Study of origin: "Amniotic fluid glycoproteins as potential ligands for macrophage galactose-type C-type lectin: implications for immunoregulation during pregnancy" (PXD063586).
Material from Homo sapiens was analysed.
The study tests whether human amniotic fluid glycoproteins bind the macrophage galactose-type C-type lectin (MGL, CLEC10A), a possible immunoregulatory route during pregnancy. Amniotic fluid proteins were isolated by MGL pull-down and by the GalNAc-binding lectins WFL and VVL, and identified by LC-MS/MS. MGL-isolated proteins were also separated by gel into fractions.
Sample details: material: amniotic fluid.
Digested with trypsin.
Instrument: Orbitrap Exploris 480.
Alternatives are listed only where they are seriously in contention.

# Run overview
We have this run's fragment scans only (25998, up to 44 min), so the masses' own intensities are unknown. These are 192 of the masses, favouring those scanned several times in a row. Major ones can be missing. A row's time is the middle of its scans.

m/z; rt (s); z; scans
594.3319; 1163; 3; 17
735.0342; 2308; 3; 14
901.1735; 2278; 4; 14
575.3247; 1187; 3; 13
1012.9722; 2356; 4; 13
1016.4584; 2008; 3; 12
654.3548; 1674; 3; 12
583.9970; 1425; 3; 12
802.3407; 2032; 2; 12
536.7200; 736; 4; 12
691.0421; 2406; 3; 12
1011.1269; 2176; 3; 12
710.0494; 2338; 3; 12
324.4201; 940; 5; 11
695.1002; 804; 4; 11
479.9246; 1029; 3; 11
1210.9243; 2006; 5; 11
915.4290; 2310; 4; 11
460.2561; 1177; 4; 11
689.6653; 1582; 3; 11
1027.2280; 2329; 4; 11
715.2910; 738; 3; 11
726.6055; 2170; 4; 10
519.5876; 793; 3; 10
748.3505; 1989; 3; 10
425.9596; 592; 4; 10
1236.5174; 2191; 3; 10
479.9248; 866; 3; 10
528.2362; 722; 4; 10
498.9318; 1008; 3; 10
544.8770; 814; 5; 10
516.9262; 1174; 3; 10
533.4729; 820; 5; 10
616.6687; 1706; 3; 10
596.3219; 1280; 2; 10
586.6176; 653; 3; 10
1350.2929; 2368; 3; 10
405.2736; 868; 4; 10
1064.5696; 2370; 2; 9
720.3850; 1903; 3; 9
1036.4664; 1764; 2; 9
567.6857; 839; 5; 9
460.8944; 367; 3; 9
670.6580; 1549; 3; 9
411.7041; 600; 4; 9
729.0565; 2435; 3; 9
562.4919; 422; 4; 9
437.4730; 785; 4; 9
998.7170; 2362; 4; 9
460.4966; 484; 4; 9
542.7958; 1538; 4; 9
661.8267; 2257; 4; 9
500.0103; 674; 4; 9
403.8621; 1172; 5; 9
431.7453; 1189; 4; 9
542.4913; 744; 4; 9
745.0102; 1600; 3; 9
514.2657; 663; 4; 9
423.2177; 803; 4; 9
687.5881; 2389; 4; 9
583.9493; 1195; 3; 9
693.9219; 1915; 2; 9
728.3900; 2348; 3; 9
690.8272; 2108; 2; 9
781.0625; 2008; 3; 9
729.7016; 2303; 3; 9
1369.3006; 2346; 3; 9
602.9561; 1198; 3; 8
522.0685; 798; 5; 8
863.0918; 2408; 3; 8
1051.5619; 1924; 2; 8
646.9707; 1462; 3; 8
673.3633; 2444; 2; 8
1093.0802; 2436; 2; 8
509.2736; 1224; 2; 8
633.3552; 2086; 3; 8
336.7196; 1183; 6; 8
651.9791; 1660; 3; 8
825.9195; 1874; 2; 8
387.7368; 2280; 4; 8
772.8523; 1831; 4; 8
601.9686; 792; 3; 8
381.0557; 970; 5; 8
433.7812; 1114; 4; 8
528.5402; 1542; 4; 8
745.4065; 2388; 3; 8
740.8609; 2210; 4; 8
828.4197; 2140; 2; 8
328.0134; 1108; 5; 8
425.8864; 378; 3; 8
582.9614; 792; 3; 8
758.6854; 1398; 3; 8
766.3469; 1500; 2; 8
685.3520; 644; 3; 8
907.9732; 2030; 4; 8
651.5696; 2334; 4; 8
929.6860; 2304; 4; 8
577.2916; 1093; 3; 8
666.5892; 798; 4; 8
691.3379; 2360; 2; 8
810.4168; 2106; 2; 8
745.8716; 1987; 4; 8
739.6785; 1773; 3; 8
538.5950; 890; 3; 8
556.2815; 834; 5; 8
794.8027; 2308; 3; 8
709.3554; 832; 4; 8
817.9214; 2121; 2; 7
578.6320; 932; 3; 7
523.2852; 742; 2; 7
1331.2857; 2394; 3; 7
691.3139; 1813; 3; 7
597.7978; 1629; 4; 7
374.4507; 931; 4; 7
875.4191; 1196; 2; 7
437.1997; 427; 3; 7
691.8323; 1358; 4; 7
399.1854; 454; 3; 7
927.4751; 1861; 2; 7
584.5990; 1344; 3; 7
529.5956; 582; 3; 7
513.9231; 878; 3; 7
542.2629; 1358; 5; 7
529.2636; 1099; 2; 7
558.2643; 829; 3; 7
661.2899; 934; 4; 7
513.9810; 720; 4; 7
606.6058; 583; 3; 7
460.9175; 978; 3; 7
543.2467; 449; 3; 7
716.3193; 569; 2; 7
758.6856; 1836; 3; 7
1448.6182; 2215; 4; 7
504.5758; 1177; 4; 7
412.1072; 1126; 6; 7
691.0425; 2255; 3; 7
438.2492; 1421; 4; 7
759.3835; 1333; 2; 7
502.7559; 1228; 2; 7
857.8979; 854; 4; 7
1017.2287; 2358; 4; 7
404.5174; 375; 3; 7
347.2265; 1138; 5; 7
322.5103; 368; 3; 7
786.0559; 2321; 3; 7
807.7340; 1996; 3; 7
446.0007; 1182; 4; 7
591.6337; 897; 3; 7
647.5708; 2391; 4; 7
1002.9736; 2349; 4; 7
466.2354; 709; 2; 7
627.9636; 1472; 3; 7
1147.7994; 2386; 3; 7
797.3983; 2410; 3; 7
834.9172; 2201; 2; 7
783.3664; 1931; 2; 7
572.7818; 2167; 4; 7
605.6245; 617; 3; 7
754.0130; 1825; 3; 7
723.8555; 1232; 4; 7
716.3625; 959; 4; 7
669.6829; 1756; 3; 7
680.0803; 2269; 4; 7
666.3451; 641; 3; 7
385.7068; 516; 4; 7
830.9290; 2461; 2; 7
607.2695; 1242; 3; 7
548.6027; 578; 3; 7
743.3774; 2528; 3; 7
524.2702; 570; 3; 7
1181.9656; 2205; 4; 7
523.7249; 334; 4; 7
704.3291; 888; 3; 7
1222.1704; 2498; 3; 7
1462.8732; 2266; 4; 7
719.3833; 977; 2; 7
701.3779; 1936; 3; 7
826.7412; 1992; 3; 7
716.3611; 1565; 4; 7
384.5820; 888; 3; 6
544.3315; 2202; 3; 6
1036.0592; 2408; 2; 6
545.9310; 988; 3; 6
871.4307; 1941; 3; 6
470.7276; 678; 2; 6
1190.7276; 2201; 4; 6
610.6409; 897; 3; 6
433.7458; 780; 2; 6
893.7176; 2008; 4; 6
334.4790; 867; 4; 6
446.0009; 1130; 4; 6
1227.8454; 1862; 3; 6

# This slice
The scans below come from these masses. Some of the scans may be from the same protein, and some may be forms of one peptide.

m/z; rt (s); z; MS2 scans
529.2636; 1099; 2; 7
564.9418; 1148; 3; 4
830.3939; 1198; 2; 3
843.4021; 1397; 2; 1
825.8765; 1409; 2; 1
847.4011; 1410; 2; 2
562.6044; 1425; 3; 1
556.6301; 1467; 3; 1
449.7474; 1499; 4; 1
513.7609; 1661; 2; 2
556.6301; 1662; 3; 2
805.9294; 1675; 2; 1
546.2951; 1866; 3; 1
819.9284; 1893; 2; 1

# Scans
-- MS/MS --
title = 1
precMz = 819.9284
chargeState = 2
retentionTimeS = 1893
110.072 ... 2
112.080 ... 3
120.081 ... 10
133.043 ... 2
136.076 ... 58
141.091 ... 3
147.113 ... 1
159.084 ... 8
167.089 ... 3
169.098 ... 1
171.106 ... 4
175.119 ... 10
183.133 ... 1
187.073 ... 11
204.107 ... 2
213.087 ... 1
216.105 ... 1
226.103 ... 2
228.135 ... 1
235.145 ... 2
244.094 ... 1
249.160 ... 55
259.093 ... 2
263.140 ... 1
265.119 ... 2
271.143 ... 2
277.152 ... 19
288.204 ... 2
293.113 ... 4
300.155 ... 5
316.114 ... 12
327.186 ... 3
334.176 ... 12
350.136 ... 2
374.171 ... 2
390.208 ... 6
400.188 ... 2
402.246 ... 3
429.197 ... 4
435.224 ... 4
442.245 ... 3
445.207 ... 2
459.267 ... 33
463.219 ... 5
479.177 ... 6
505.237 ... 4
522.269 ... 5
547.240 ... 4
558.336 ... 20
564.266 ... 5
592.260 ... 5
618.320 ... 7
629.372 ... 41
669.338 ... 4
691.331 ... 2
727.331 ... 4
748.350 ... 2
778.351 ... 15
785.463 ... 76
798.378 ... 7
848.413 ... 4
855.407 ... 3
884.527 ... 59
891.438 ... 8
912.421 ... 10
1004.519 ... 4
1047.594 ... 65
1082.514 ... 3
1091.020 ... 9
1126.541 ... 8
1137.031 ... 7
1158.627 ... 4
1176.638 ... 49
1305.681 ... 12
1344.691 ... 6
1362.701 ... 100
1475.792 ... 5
Explained peaks:
y1	175.119
y2	288.204
y3	402.246
y4	459.267
y5	558.336
y6	629.372
y7	785.463
y8	884.527
y9	1047.594
y10	1176.638
y11	1305.681
y12	1362.701
y13	1475.792
b2	277.152
b3	334.176
b4	463.219
b5	592.260
y4-NH3	442.245
y10-H2O	1158.627
y12-H2O	1344.691
b4-H2O	445.207
a2	249.160
a4	435.224
a5	564.266
int(K[+27.9949]A)	228.135
int(YV-CO)	235.145
int(EE)	259.093
int(YV)	263.140
int(EY-CO)	265.119
int(EY)	293.113
int(LGE)	300.155
int(GEE)	316.114
int(LGEE)	429.197
int(GEEY)	479.177
imm. Y	136.076
Plausible peptides:
* YLGEEYVK[+27.9949]AVGNLR 90%
Source protein: Serotransferrin (TF, P02787)

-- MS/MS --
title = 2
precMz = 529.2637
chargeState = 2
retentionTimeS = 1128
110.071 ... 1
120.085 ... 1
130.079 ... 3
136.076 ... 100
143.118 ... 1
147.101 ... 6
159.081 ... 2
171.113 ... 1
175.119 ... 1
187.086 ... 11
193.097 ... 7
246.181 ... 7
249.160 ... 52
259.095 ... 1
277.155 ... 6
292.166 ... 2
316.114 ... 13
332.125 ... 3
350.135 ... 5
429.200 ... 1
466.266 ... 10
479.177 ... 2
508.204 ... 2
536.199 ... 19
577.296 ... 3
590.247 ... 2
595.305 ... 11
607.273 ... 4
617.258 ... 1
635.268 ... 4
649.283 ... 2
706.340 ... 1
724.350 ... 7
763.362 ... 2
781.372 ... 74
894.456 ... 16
Relative to scan 1, the neutral mass is about 581.33 Da lighter. Shared peaks include that scan's b2. Shifted by that mass: scan 1's y10 to 595.305 (y4 here), y11 to 724.350 (y5 here), y12 to 781.372 (y6 here), y13 to 894.456 (y7 here).
Explained peaks:
y2	246.181
y4	595.305
y5	724.350
y6	781.372
y7	894.456
b2	277.155
b5	649.283
y4-H2O	577.296
y5-H2O	706.340
y6-H2O	763.362
a2	249.160
int(LG-CO)	143.118
int(LG)	171.113
int(EE[+57.0215])	316.114
int(E[+57.0215]Y-H2O)	332.125
int(E[+57.0215]Y)	350.135
int(EE[+57.0215]Y)	479.177
int(GEE[+57.0215]Y)	536.199
imm. Y	136.076
Plausible peptides:
* YLGEE[+57.0215]YVK 60%
Source protein: Serotransferrin (TF, P02787), if the peptide is right

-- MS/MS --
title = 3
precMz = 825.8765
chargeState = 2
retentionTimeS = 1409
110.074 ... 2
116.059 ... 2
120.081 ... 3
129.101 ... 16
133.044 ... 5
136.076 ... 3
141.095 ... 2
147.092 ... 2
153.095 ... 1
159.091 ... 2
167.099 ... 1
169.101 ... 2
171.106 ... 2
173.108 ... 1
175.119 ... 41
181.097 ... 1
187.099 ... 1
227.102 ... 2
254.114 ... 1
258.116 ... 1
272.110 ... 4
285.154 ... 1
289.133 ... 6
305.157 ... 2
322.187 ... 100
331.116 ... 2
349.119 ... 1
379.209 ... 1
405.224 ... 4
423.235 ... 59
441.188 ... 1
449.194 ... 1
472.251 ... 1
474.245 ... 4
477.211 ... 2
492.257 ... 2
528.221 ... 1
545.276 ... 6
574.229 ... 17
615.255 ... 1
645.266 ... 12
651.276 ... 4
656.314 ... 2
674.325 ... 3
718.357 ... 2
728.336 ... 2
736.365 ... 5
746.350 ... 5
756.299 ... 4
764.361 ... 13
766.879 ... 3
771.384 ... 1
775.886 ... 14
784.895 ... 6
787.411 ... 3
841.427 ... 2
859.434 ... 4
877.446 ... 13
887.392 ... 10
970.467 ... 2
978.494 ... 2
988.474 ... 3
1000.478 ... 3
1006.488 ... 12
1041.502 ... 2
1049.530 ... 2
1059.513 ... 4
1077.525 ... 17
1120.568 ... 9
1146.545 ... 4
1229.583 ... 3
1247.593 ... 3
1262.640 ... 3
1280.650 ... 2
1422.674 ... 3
Explained peaks:
y1	175.119
y2	322.187
y3	423.235
y4	574.229
y5	645.266
y7	887.392
y8	1000.478
b2	289.133
b4	477.211
b6	651.276
b7	764.361
b8	877.446
b9	1006.488
b10	1077.525
y2-NH3	305.157
y3-H2O	405.224
y6-H2O	756.299
b2-NH3	272.110
b7-H2O	746.350
b8-H2O	859.434
b9-H2O	988.474
b10-H2O	1059.513
a7	736.365
a9	978.494
a10	1049.530
int(C[+57.0215]ST)	349.119
imm. F	120.081
imm. C(cam)	133.044
Plausible peptides:
* KC[+57.0215]STSSLLEAC[+47.9847]TFR 90%
Source protein: Serotransferrin (TF, P02787)

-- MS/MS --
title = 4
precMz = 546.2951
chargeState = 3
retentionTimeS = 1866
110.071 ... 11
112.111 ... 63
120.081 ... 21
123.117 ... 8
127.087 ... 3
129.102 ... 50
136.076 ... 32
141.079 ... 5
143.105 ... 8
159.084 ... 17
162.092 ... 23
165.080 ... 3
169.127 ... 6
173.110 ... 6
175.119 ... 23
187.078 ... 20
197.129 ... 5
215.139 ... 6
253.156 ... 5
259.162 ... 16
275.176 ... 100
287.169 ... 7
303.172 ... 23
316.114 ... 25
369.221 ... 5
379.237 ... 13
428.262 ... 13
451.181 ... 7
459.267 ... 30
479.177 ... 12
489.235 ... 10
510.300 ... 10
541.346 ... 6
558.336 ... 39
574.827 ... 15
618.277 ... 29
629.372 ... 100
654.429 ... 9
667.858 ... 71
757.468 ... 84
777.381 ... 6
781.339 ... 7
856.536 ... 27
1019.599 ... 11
Compared with scan 1, the neutral mass is about 1.98 Da lighter. Recurring here: scan 1's y1, y4, y5 and y6.
Explained peaks:
y1	175.119
y4	459.267
y5	558.336
y6	629.372
y7	757.468
y7^2+	379.237
y8	856.536
y9	1019.599
y9^2+	510.300
y10^2+	574.827
y12^2+	667.858
b2	303.172
b4	489.235
b5	618.277
b6	781.339
a1	162.092
a2	275.176
int(GEE)	316.114
int(GEEY)	479.177
imm. Y	136.076
Plausible peptides:
* [+26.0157]-YLGEEYVKAVGNLR 85%
Source protein: Serotransferrin (TF, P02787)

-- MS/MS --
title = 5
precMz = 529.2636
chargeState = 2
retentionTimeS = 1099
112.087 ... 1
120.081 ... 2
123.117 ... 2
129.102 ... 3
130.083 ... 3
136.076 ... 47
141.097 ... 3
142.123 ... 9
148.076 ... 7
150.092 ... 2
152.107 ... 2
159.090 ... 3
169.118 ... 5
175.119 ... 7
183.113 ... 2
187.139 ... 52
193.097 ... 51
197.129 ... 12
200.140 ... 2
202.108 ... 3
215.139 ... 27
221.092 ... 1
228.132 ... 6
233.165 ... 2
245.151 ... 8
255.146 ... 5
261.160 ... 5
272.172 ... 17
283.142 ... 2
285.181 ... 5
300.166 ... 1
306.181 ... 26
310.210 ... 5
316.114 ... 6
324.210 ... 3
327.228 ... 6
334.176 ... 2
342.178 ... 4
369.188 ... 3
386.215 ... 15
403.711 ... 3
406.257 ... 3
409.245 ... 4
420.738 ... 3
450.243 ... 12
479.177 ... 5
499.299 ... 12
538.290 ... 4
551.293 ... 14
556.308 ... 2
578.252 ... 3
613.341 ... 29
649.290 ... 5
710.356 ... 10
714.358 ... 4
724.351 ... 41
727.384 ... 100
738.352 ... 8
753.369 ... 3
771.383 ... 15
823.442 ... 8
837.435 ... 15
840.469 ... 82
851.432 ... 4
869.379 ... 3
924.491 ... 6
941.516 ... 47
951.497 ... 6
Explained peaks: -
Plausible peptides: unassigned

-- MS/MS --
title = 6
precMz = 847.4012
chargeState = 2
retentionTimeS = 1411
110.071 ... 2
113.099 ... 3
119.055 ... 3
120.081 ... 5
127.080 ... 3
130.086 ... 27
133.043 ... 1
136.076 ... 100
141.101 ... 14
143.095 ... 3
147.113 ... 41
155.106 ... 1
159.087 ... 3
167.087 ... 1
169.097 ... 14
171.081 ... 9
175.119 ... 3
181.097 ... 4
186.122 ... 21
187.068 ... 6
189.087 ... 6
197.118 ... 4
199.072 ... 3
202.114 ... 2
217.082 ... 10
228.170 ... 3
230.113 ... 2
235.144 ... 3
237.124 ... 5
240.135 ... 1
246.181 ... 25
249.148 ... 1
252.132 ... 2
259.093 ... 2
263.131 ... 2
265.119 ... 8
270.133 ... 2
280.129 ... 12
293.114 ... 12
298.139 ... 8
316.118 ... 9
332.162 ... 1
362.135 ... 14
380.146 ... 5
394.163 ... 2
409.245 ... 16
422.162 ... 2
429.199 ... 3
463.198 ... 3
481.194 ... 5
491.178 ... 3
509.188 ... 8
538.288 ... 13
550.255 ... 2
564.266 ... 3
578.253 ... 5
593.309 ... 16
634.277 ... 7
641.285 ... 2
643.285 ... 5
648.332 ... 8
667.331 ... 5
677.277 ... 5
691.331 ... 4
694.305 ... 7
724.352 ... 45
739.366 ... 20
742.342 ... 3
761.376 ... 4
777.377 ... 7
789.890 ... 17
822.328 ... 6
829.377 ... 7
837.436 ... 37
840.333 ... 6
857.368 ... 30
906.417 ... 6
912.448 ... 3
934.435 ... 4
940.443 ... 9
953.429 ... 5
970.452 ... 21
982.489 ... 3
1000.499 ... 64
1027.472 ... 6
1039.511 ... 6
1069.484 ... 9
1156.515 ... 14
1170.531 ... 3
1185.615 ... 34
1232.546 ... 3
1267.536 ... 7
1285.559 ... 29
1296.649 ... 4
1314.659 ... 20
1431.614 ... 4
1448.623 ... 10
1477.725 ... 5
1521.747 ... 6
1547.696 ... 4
Explained peaks: -
Plausible peptides: unknown

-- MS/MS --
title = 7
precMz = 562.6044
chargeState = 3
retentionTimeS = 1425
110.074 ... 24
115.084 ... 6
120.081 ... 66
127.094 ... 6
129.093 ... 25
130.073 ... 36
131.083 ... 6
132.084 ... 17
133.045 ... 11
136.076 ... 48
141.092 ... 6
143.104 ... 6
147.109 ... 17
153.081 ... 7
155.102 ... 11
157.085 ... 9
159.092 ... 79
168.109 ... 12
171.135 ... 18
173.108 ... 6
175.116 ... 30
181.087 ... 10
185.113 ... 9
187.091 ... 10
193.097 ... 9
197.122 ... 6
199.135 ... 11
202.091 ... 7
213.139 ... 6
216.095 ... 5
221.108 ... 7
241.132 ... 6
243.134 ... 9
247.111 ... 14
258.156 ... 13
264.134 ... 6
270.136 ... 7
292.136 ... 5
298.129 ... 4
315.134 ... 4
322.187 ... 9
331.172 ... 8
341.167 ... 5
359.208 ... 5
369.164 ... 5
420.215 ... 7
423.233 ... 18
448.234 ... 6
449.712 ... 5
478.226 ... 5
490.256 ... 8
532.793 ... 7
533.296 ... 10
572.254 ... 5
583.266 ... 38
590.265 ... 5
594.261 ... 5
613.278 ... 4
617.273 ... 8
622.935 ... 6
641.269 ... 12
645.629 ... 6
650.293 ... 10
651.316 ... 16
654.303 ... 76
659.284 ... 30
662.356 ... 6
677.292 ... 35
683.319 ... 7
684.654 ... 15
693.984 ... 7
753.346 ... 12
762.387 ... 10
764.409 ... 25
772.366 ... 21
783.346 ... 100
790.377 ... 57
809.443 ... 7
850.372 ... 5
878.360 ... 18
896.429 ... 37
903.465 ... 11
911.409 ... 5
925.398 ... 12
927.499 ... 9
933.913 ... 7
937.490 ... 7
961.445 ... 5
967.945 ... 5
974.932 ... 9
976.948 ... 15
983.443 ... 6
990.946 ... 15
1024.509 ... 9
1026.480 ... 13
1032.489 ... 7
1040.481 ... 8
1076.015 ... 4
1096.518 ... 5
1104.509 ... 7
Against scan 3, this peptide measures about 35.05 Da heavier. Recurring here: scan 3's y1, y2 and y3.
Explained peaks:
y1	175.116
y2	322.187
y3	423.233
y4	583.266
y4^2+	292.136
y5	654.303
y6	783.346
y7	896.429
b5	590.265
b6	677.292
b7	790.377
b8	903.465
b5-H2O	572.254
b6-H2O	659.284
b7-H2O	772.366
imm. F	120.081
Plausible peptides:
* [+26.0157]-KC[+57.0215]STSSLLEAC[+57.0215]TFR 80%
Source protein: Serotransferrin (TF, P02787), if the peptide is right

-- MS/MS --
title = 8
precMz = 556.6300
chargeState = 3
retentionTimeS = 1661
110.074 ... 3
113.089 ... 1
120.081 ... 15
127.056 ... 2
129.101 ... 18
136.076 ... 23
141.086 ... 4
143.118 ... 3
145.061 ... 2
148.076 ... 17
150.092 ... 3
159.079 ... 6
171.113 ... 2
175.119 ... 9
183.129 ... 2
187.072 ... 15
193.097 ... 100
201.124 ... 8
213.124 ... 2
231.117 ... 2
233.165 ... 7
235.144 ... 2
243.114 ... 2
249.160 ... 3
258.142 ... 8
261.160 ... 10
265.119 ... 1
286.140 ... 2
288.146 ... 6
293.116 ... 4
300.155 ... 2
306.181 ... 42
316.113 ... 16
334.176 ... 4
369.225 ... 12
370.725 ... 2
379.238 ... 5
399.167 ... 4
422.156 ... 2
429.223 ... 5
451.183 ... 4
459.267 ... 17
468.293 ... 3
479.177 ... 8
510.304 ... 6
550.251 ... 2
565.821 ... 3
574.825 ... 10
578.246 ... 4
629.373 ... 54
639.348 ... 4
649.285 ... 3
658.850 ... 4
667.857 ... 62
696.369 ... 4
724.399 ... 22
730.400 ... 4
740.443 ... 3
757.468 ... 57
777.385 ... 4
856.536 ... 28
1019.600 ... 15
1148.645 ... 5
Compared with scan 1, the neutral mass is about 29.03 Da heavier. The peaks in common include that scan's y1, y4 and y6.
Explained peaks:
y1	175.119
y4	459.267
y6	629.373
y7	757.468
y7^2+	379.238
y8	856.536
y9	1019.600
y9^2+	510.304
y10	1148.645
y10^2+	574.825
y11^2+	639.348
y12^2+	667.857
y13^2+	724.399
b2	334.176
b5	649.285
y7-NH3	740.443
y7-NH3^2+	370.725
y10-H2O^2+	565.821
y12-H2O^2+	658.850
a1	193.097
a2	306.181
int(LG-CO)	143.118
int(LG)	171.113
int(GE)	187.072
int(LGE)	300.155
int(GEE)	316.113
int(EEY)	422.156
int(GEEY)	479.177
imm. Y	136.076
Plausible peptides:
* [+57.0215]-YLGEEYVKAVGNLR 75%
Source protein: Serotransferrin (TF, P02787), if the peptide is right

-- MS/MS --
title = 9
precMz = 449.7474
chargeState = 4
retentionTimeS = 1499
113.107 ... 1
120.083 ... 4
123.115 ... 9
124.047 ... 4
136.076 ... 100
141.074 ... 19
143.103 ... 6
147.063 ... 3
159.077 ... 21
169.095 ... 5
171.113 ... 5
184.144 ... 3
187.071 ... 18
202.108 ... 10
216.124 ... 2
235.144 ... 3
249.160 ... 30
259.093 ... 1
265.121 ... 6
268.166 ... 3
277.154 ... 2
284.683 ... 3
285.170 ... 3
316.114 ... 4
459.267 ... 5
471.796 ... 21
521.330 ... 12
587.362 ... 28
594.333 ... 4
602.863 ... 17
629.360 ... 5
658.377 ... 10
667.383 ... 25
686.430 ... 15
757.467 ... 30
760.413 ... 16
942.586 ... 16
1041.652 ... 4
Against scan 1, this peptide measures about 157.12 Da heavier. Shared peaks include that scan's b2. Moved by the same mass: scan 1's y7 to 942.586 (y8 here), y8 to 1041.652 (y9 here).
Explained peaks:
y5	587.362
y6	686.430
y7	757.467
y8	942.586
y8^2+	471.796
y9	1041.652
y9^2+	521.330
y10^2+	602.863
y11^2+	667.383
y13^2+	760.413
b2	277.154
y11-H2O^2+	658.377
a2	249.160
int(GE-CO)	159.077
int(LG)	171.113
int(GE)	187.071
int(EE)	259.093
int(GEE)	316.114
imm. Y	136.076
Plausible peptides:
* YLGEEYVK[+57.0215]AVGNLRK 90%
Source protein: Serotransferrin (TF, P02787)

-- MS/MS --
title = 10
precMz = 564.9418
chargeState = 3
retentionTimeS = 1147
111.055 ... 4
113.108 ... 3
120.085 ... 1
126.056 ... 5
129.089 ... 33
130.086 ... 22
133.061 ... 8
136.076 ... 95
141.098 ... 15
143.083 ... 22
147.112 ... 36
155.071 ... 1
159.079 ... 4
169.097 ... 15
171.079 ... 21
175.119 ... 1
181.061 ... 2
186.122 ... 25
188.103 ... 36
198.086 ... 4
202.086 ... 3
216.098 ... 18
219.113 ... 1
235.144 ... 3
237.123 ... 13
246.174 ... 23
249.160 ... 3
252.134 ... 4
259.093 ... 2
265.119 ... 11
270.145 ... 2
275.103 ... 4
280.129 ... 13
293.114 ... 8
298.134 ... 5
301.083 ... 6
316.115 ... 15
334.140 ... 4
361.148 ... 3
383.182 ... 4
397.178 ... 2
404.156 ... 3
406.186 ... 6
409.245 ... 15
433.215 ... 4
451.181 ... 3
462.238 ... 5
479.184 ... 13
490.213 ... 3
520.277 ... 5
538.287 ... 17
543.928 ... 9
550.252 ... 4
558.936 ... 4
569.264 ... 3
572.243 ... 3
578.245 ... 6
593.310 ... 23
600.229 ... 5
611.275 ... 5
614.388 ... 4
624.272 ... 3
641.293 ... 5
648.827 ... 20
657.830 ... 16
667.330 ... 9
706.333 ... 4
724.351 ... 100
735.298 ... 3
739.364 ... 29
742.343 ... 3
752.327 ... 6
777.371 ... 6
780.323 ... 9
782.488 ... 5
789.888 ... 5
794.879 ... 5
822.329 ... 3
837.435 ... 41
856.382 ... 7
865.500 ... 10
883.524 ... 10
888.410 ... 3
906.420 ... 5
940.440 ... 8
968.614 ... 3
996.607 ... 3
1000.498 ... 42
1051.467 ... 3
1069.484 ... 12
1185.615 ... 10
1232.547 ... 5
Explained peaks:
y1	147.112
y3	409.245
y4	538.287
y5	667.330
y6	724.351
y7	837.435
y8	1000.498
y9	1185.615
y9^2+	593.310
y10^2+	657.830
y11^2+	739.364
y12^2+	789.888
b2	216.098
b6	856.382
y1-NH3	130.086
y4-H2O	520.277
y10-H2O^2+	648.827
b2-H2O	198.086
b3-H2O	361.148
b9-H2O^2+	569.264
a2	188.103
precursor-H2O^3+	558.936
int(TY-CO)	237.123
int(EE)	259.093
int(TY)	265.119
int(YE-H2O)	275.103
int(YE)	293.114
int(GEE)	316.115
int(YEK[+57.0215]Y)	641.293
imm. Y	136.076
Plausible peptides:
* NTYEK[+57.0215]YLGEEYVK 90%
Source protein: Serotransferrin (TF, P02787)

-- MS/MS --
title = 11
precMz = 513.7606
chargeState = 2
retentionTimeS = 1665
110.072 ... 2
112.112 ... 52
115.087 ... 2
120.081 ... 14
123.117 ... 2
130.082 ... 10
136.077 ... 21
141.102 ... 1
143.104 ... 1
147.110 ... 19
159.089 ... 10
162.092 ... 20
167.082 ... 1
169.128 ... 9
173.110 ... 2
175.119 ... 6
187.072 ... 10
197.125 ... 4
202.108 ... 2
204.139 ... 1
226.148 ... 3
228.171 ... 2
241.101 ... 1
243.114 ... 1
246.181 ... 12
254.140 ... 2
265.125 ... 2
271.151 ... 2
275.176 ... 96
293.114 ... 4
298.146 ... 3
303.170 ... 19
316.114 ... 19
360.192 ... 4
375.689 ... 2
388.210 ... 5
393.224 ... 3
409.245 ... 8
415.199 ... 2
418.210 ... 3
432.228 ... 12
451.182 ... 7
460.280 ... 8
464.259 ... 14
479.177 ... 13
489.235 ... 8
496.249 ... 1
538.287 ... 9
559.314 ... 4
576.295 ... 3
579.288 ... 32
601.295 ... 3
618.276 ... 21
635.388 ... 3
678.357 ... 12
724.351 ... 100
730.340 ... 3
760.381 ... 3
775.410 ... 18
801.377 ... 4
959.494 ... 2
Against scan 4, this peptide measures about 610.36 Da lighter. The peaks in common include scan 4's b2, b4 and b5. Shifted by that mass: scan 4's y8 to 246.181 (y2 here), y9 to 409.245 (y3 here).
Explained peaks:
y2	246.181
y3	409.245
y4	538.287
y6	724.351
b2	303.170
b3	360.192
b4	489.235
b5	618.276
y2-H2O	228.171
a1	162.092
a2	275.176
int(GE)	187.072
int(EY)	293.114
int(GEE)	316.114
int(GEEY)	479.177
imm. Y	136.077
Plausible peptides:
* [+26.0157]-YLGEEYVK 90%
Source protein: Serotransferrin (TF, P02787)

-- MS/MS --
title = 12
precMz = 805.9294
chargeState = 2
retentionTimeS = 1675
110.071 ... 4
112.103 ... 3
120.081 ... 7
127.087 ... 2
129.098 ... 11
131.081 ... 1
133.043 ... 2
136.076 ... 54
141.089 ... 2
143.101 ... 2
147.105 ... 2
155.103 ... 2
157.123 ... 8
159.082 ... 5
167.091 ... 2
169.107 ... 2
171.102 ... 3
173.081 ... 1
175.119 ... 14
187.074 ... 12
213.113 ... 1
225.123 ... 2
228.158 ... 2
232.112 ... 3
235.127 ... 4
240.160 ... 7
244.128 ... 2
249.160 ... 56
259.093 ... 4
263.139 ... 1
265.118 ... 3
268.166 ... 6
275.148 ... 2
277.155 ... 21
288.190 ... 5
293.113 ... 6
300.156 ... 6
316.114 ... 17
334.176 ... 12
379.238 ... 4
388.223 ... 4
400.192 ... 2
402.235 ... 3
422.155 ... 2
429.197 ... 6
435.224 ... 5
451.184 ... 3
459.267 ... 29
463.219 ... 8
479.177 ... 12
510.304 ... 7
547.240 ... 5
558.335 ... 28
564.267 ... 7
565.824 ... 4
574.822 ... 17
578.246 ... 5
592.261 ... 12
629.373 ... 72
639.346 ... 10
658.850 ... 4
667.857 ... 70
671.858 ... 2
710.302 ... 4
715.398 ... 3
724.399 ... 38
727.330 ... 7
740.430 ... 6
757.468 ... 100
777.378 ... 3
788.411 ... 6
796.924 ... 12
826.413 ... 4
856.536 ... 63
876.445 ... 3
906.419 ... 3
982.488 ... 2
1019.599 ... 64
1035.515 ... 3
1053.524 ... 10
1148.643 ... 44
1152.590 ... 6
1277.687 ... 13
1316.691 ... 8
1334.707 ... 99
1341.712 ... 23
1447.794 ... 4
Relative to scan 4, this peptide measures about 26.02 Da lighter. Recurring here: scan 4's y6, y7, y7^2+, y8, y9, y9^2+, y10^2+ and y12^2+. Moved by the same mass: scan 4's b2 to 277.155, b4 to 463.219, b5 to 592.261.
Explained peaks:
y1	175.119
y4	459.267
y5	558.335
y6	629.373
y7	757.468
y7^2+	379.238
y8	856.536
y9	1019.599
y9^2+	510.304
y10	1148.643
y10^2+	574.822
y11	1277.687
y11^2+	639.346
y12	1334.707
y12^2+	667.857
y13	1447.794
y13^2+	724.399
b2	277.155
b3	334.176
b4	463.219
b5	592.261
b8	982.488
b9	1053.524
b10	1152.590
y10-H2O^2+	565.824
y12-H2O	1316.691
y12-H2O^2+	658.850
y13-H2O^2+	715.398
b9-H2O	1035.515
a2	249.160
a4	435.224
a5	564.267
precursor-H2O^2+	796.924
int(EE)	259.093
int(YV)	263.139
int(EY-CO)	265.118
int(EY)	293.113
int(LGE)	300.156
int(GEE)	316.114
int(EEY)	422.155
int(LGEE)	429.197
int(GEEY)	479.177
imm. Y	136.076
Plausible peptides:
* YLGEEYVKAVGNLR 99%
Source protein: Serotransferrin (TF, P02787)

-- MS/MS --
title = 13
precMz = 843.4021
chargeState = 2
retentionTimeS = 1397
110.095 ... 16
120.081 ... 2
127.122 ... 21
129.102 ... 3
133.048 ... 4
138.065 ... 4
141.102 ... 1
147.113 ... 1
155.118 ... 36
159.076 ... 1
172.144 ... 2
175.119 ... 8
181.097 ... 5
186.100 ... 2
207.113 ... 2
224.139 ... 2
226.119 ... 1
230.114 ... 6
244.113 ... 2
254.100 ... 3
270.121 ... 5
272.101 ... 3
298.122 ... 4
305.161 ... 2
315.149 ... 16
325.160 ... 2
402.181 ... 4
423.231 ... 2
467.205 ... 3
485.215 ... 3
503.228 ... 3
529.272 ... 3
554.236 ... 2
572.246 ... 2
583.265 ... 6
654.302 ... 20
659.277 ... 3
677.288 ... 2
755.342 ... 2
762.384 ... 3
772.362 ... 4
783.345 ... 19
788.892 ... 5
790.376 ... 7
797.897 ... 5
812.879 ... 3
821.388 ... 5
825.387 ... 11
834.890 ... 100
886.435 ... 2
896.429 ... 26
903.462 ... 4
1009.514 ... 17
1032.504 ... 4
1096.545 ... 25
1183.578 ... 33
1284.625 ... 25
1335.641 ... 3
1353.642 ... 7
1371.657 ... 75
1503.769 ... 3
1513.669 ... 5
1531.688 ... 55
Explained peaks:
y1	175.119
y3	423.231
y4	583.265
y5	654.302
y6	783.345
y7	896.429
y8	1009.514
y9	1096.545
y10	1183.578
y11	1284.625
y12	1371.657
y13	1531.688
b1	155.118
b2	315.149
b3	402.181
b4	503.228
b6	677.288
b7	790.376
b8	903.462
b9	1032.504
y2-NH3	305.161
y12-H2O	1353.642
y13-H2O	1513.669
b2-NH3	298.122
b4-H2O	485.215
b5-H2O	572.246
b6-H2O	659.277
b7-H2O	772.362
b8-NH3	886.435
a1	127.122
a7	762.384
precursor-NH3^2+	834.890
imm. F	120.081
Plausible peptides:
* [+26.0157]-KC[+57.0215]STSSLLEAC[+57.0215]TFR 85%
Source protein: Serotransferrin (TF, P02787)

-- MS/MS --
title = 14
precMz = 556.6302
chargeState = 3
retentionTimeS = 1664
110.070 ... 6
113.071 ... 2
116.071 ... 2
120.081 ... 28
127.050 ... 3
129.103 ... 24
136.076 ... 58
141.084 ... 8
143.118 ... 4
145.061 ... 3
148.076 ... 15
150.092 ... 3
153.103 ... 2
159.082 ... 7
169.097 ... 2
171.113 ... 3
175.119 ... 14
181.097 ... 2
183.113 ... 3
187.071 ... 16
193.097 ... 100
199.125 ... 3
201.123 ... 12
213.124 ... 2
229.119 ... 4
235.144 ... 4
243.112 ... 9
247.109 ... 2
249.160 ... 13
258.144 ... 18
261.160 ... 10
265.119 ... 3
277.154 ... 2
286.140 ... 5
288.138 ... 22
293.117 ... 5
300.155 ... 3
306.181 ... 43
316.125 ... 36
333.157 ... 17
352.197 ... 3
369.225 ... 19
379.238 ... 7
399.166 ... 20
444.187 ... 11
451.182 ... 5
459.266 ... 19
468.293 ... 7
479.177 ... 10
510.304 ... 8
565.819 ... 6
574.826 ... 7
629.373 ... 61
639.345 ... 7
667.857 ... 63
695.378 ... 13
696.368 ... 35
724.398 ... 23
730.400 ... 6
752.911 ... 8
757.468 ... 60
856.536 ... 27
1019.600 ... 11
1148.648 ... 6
Explained peaks:
y1	175.119
y4	459.266
y6	629.373
y7	757.468
y7^2+	379.238
y8	856.536
y9	1019.600
y9^2+	510.304
y10	1148.648
y10^2+	574.826
y11^2+	639.345
y12^2+	667.857
y13^2+	724.398
y10-H2O^2+	565.819
a1	193.097
a2	306.181
int(LG-CO)	143.118
int(LG)	171.113
int(GE)	187.071
int(LGE)	300.155
int(GEEY)	479.177
imm. Y	136.076
Plausible peptides:
* [+57.0215]-YLGEEYVKAVGNLR 40%
* YLGE[+57.0215]EYVKAVGNLR 35%
The site of the modification is ambiguous.
Source protein: Serotransferrin (TF, P02787), if the peptide is right

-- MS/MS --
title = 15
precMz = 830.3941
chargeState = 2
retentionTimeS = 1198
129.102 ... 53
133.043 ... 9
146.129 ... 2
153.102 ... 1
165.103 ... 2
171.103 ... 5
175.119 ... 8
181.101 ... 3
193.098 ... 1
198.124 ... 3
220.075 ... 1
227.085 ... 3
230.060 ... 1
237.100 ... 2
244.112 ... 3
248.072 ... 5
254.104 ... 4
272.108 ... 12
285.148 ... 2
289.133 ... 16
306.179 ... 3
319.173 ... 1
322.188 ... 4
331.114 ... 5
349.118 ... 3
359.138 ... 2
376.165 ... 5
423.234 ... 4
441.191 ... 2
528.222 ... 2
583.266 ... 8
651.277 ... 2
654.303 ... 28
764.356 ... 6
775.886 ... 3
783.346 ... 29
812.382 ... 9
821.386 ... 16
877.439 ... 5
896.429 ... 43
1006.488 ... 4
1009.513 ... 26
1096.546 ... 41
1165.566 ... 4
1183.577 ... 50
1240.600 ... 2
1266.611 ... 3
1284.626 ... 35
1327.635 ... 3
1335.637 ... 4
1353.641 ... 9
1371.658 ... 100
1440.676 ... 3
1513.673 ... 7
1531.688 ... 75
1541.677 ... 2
Compared with scan 3, this peptide measures about 9.04 Da heavier. Recurring here: that scan's b2, b6, b7, b8, b9, y1, y2 and y3. Moved by the same mass: scan 3's y4 to 583.266, y5 to 654.303, y7 to 896.429, y8 to 1009.513.
Explained peaks:
y1	175.119
y2	322.188
y3	423.234
y4	583.266
y5	654.303
y6	783.346
y7	896.429
y8	1009.513
y9	1096.546
y10	1183.577
y11	1284.626
y12	1371.658
y13	1531.688
b2	289.133
b3	376.165
b6	651.277
b7	764.356
b8	877.439
b9	1006.488
y10-H2O	1165.566
y11-H2O	1266.611
y12-H2O	1353.641
y13-H2O	1513.673
b2-NH3	272.108
b3-NH3	359.138
precursor-H2O^2+	821.386
int(C[+57.0215]S-CO)	220.075
int(C[+57.0215]S-H2O)	230.060
int(C[+57.0215]S)	248.072
int(C[+57.0215]ST)	349.118
imm. C(cam)	133.043
Plausible peptides:
* KC[+57.0215]STSSLLEAC[+57.0215]TFR 99%
Source protein: Serotransferrin (TF, P02787)

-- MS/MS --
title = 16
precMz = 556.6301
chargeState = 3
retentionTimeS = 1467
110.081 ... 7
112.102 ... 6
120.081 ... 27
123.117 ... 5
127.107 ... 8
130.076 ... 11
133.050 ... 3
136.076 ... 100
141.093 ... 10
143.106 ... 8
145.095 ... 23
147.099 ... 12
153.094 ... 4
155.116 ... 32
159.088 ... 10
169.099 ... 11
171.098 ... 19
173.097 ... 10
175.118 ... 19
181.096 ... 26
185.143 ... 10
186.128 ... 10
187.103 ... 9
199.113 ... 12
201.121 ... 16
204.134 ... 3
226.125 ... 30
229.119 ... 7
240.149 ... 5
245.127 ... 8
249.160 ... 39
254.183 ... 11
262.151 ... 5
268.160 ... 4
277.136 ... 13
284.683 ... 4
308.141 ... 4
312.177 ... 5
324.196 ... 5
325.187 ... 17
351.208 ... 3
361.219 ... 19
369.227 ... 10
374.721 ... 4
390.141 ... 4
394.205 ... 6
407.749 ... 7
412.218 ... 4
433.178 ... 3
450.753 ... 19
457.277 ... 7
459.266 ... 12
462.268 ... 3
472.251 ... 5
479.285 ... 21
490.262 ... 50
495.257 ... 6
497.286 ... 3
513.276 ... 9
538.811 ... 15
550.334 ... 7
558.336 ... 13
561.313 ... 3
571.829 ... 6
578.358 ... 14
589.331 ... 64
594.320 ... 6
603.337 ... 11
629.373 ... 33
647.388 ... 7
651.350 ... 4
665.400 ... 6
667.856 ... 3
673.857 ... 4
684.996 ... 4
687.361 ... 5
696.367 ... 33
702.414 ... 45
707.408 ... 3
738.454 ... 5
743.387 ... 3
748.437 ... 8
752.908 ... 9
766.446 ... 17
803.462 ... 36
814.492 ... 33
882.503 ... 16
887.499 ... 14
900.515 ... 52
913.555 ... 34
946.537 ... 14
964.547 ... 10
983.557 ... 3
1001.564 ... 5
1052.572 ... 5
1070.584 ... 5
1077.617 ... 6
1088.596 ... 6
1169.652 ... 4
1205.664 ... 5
Compared with scan 12, this peptide measures about 57.02 Da heavier. Shared peaks include scan 12's y1, y4, y5 and y6. Shifted by that mass, divided by the ion's charge: scan 12's y7 to 814.492, y7^2+ to 407.749, y8 to 913.555, y9^2+ to 538.811, y10 to 1205.664.
Explained peaks:
y1	175.118
y4	459.266
y5	558.336
y6	629.373
y7	814.492
y7^2+	407.749
y8	913.555
y8^2+	457.277
y9^2+	538.811
y10	1205.664
y10^2+	603.337
y11^2+	667.856
y12^2+	696.367
y13^2+	752.908
y12-H2O^2+	687.361
a2	249.160
imm. Y	136.076
Plausible peptides:
* YLGEEYVK[+57.0215]AVGNLR 90%
Source protein: Serotransferrin (TF, P02787)

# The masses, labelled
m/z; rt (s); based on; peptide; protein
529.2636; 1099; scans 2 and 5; YLGEE[+57.0215]YVK (uncertain); TF, if the peptide is right
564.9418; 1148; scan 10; NTYEK[+57.0215]YLGEEYVK; TF
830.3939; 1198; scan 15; KC[+57.0215]STSSLLEAC[+57.0215]TFR; TF
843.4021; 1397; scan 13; [+26.0157]-KC[+57.0215]STSSLLEAC[+57.0215]TFR; TF
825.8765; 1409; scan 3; KC[+57.0215]STSSLLEAC[+47.9847]TFR; TF
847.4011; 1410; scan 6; not assigned; -
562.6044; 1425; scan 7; [+26.0157]-KC[+57.0215]STSSLLEAC[+57.0215]TFR (uncertain); TF, if the peptide is right
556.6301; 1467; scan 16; YLGEEYVK[+57.0215]AVGNLR; TF
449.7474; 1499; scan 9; YLGEEYVK[+57.0215]AVGNLRK; TF
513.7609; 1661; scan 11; [+26.0157]-YLGEEYVK; TF
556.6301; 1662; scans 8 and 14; [+57.0215]-YLGEEYVKAVGNLR (uncertain); TF, if the peptide is right
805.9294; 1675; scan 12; YLGEEYVKAVGNLR; TF
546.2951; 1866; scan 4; [+26.0157]-YLGEEYVKAVGNLR; TF
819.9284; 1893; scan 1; YLGEEYVK[+27.9949]AVGNLR; TF

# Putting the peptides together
- Scans 1, 3, 4, 9, 10, 11, 12, 13, 15 and 16: 5 peptides of Serotransferrin (TF, P02787). These scans cover residues 664-696 of its 698 residues. Scans 2, 7, 8 and 14 may belong here too.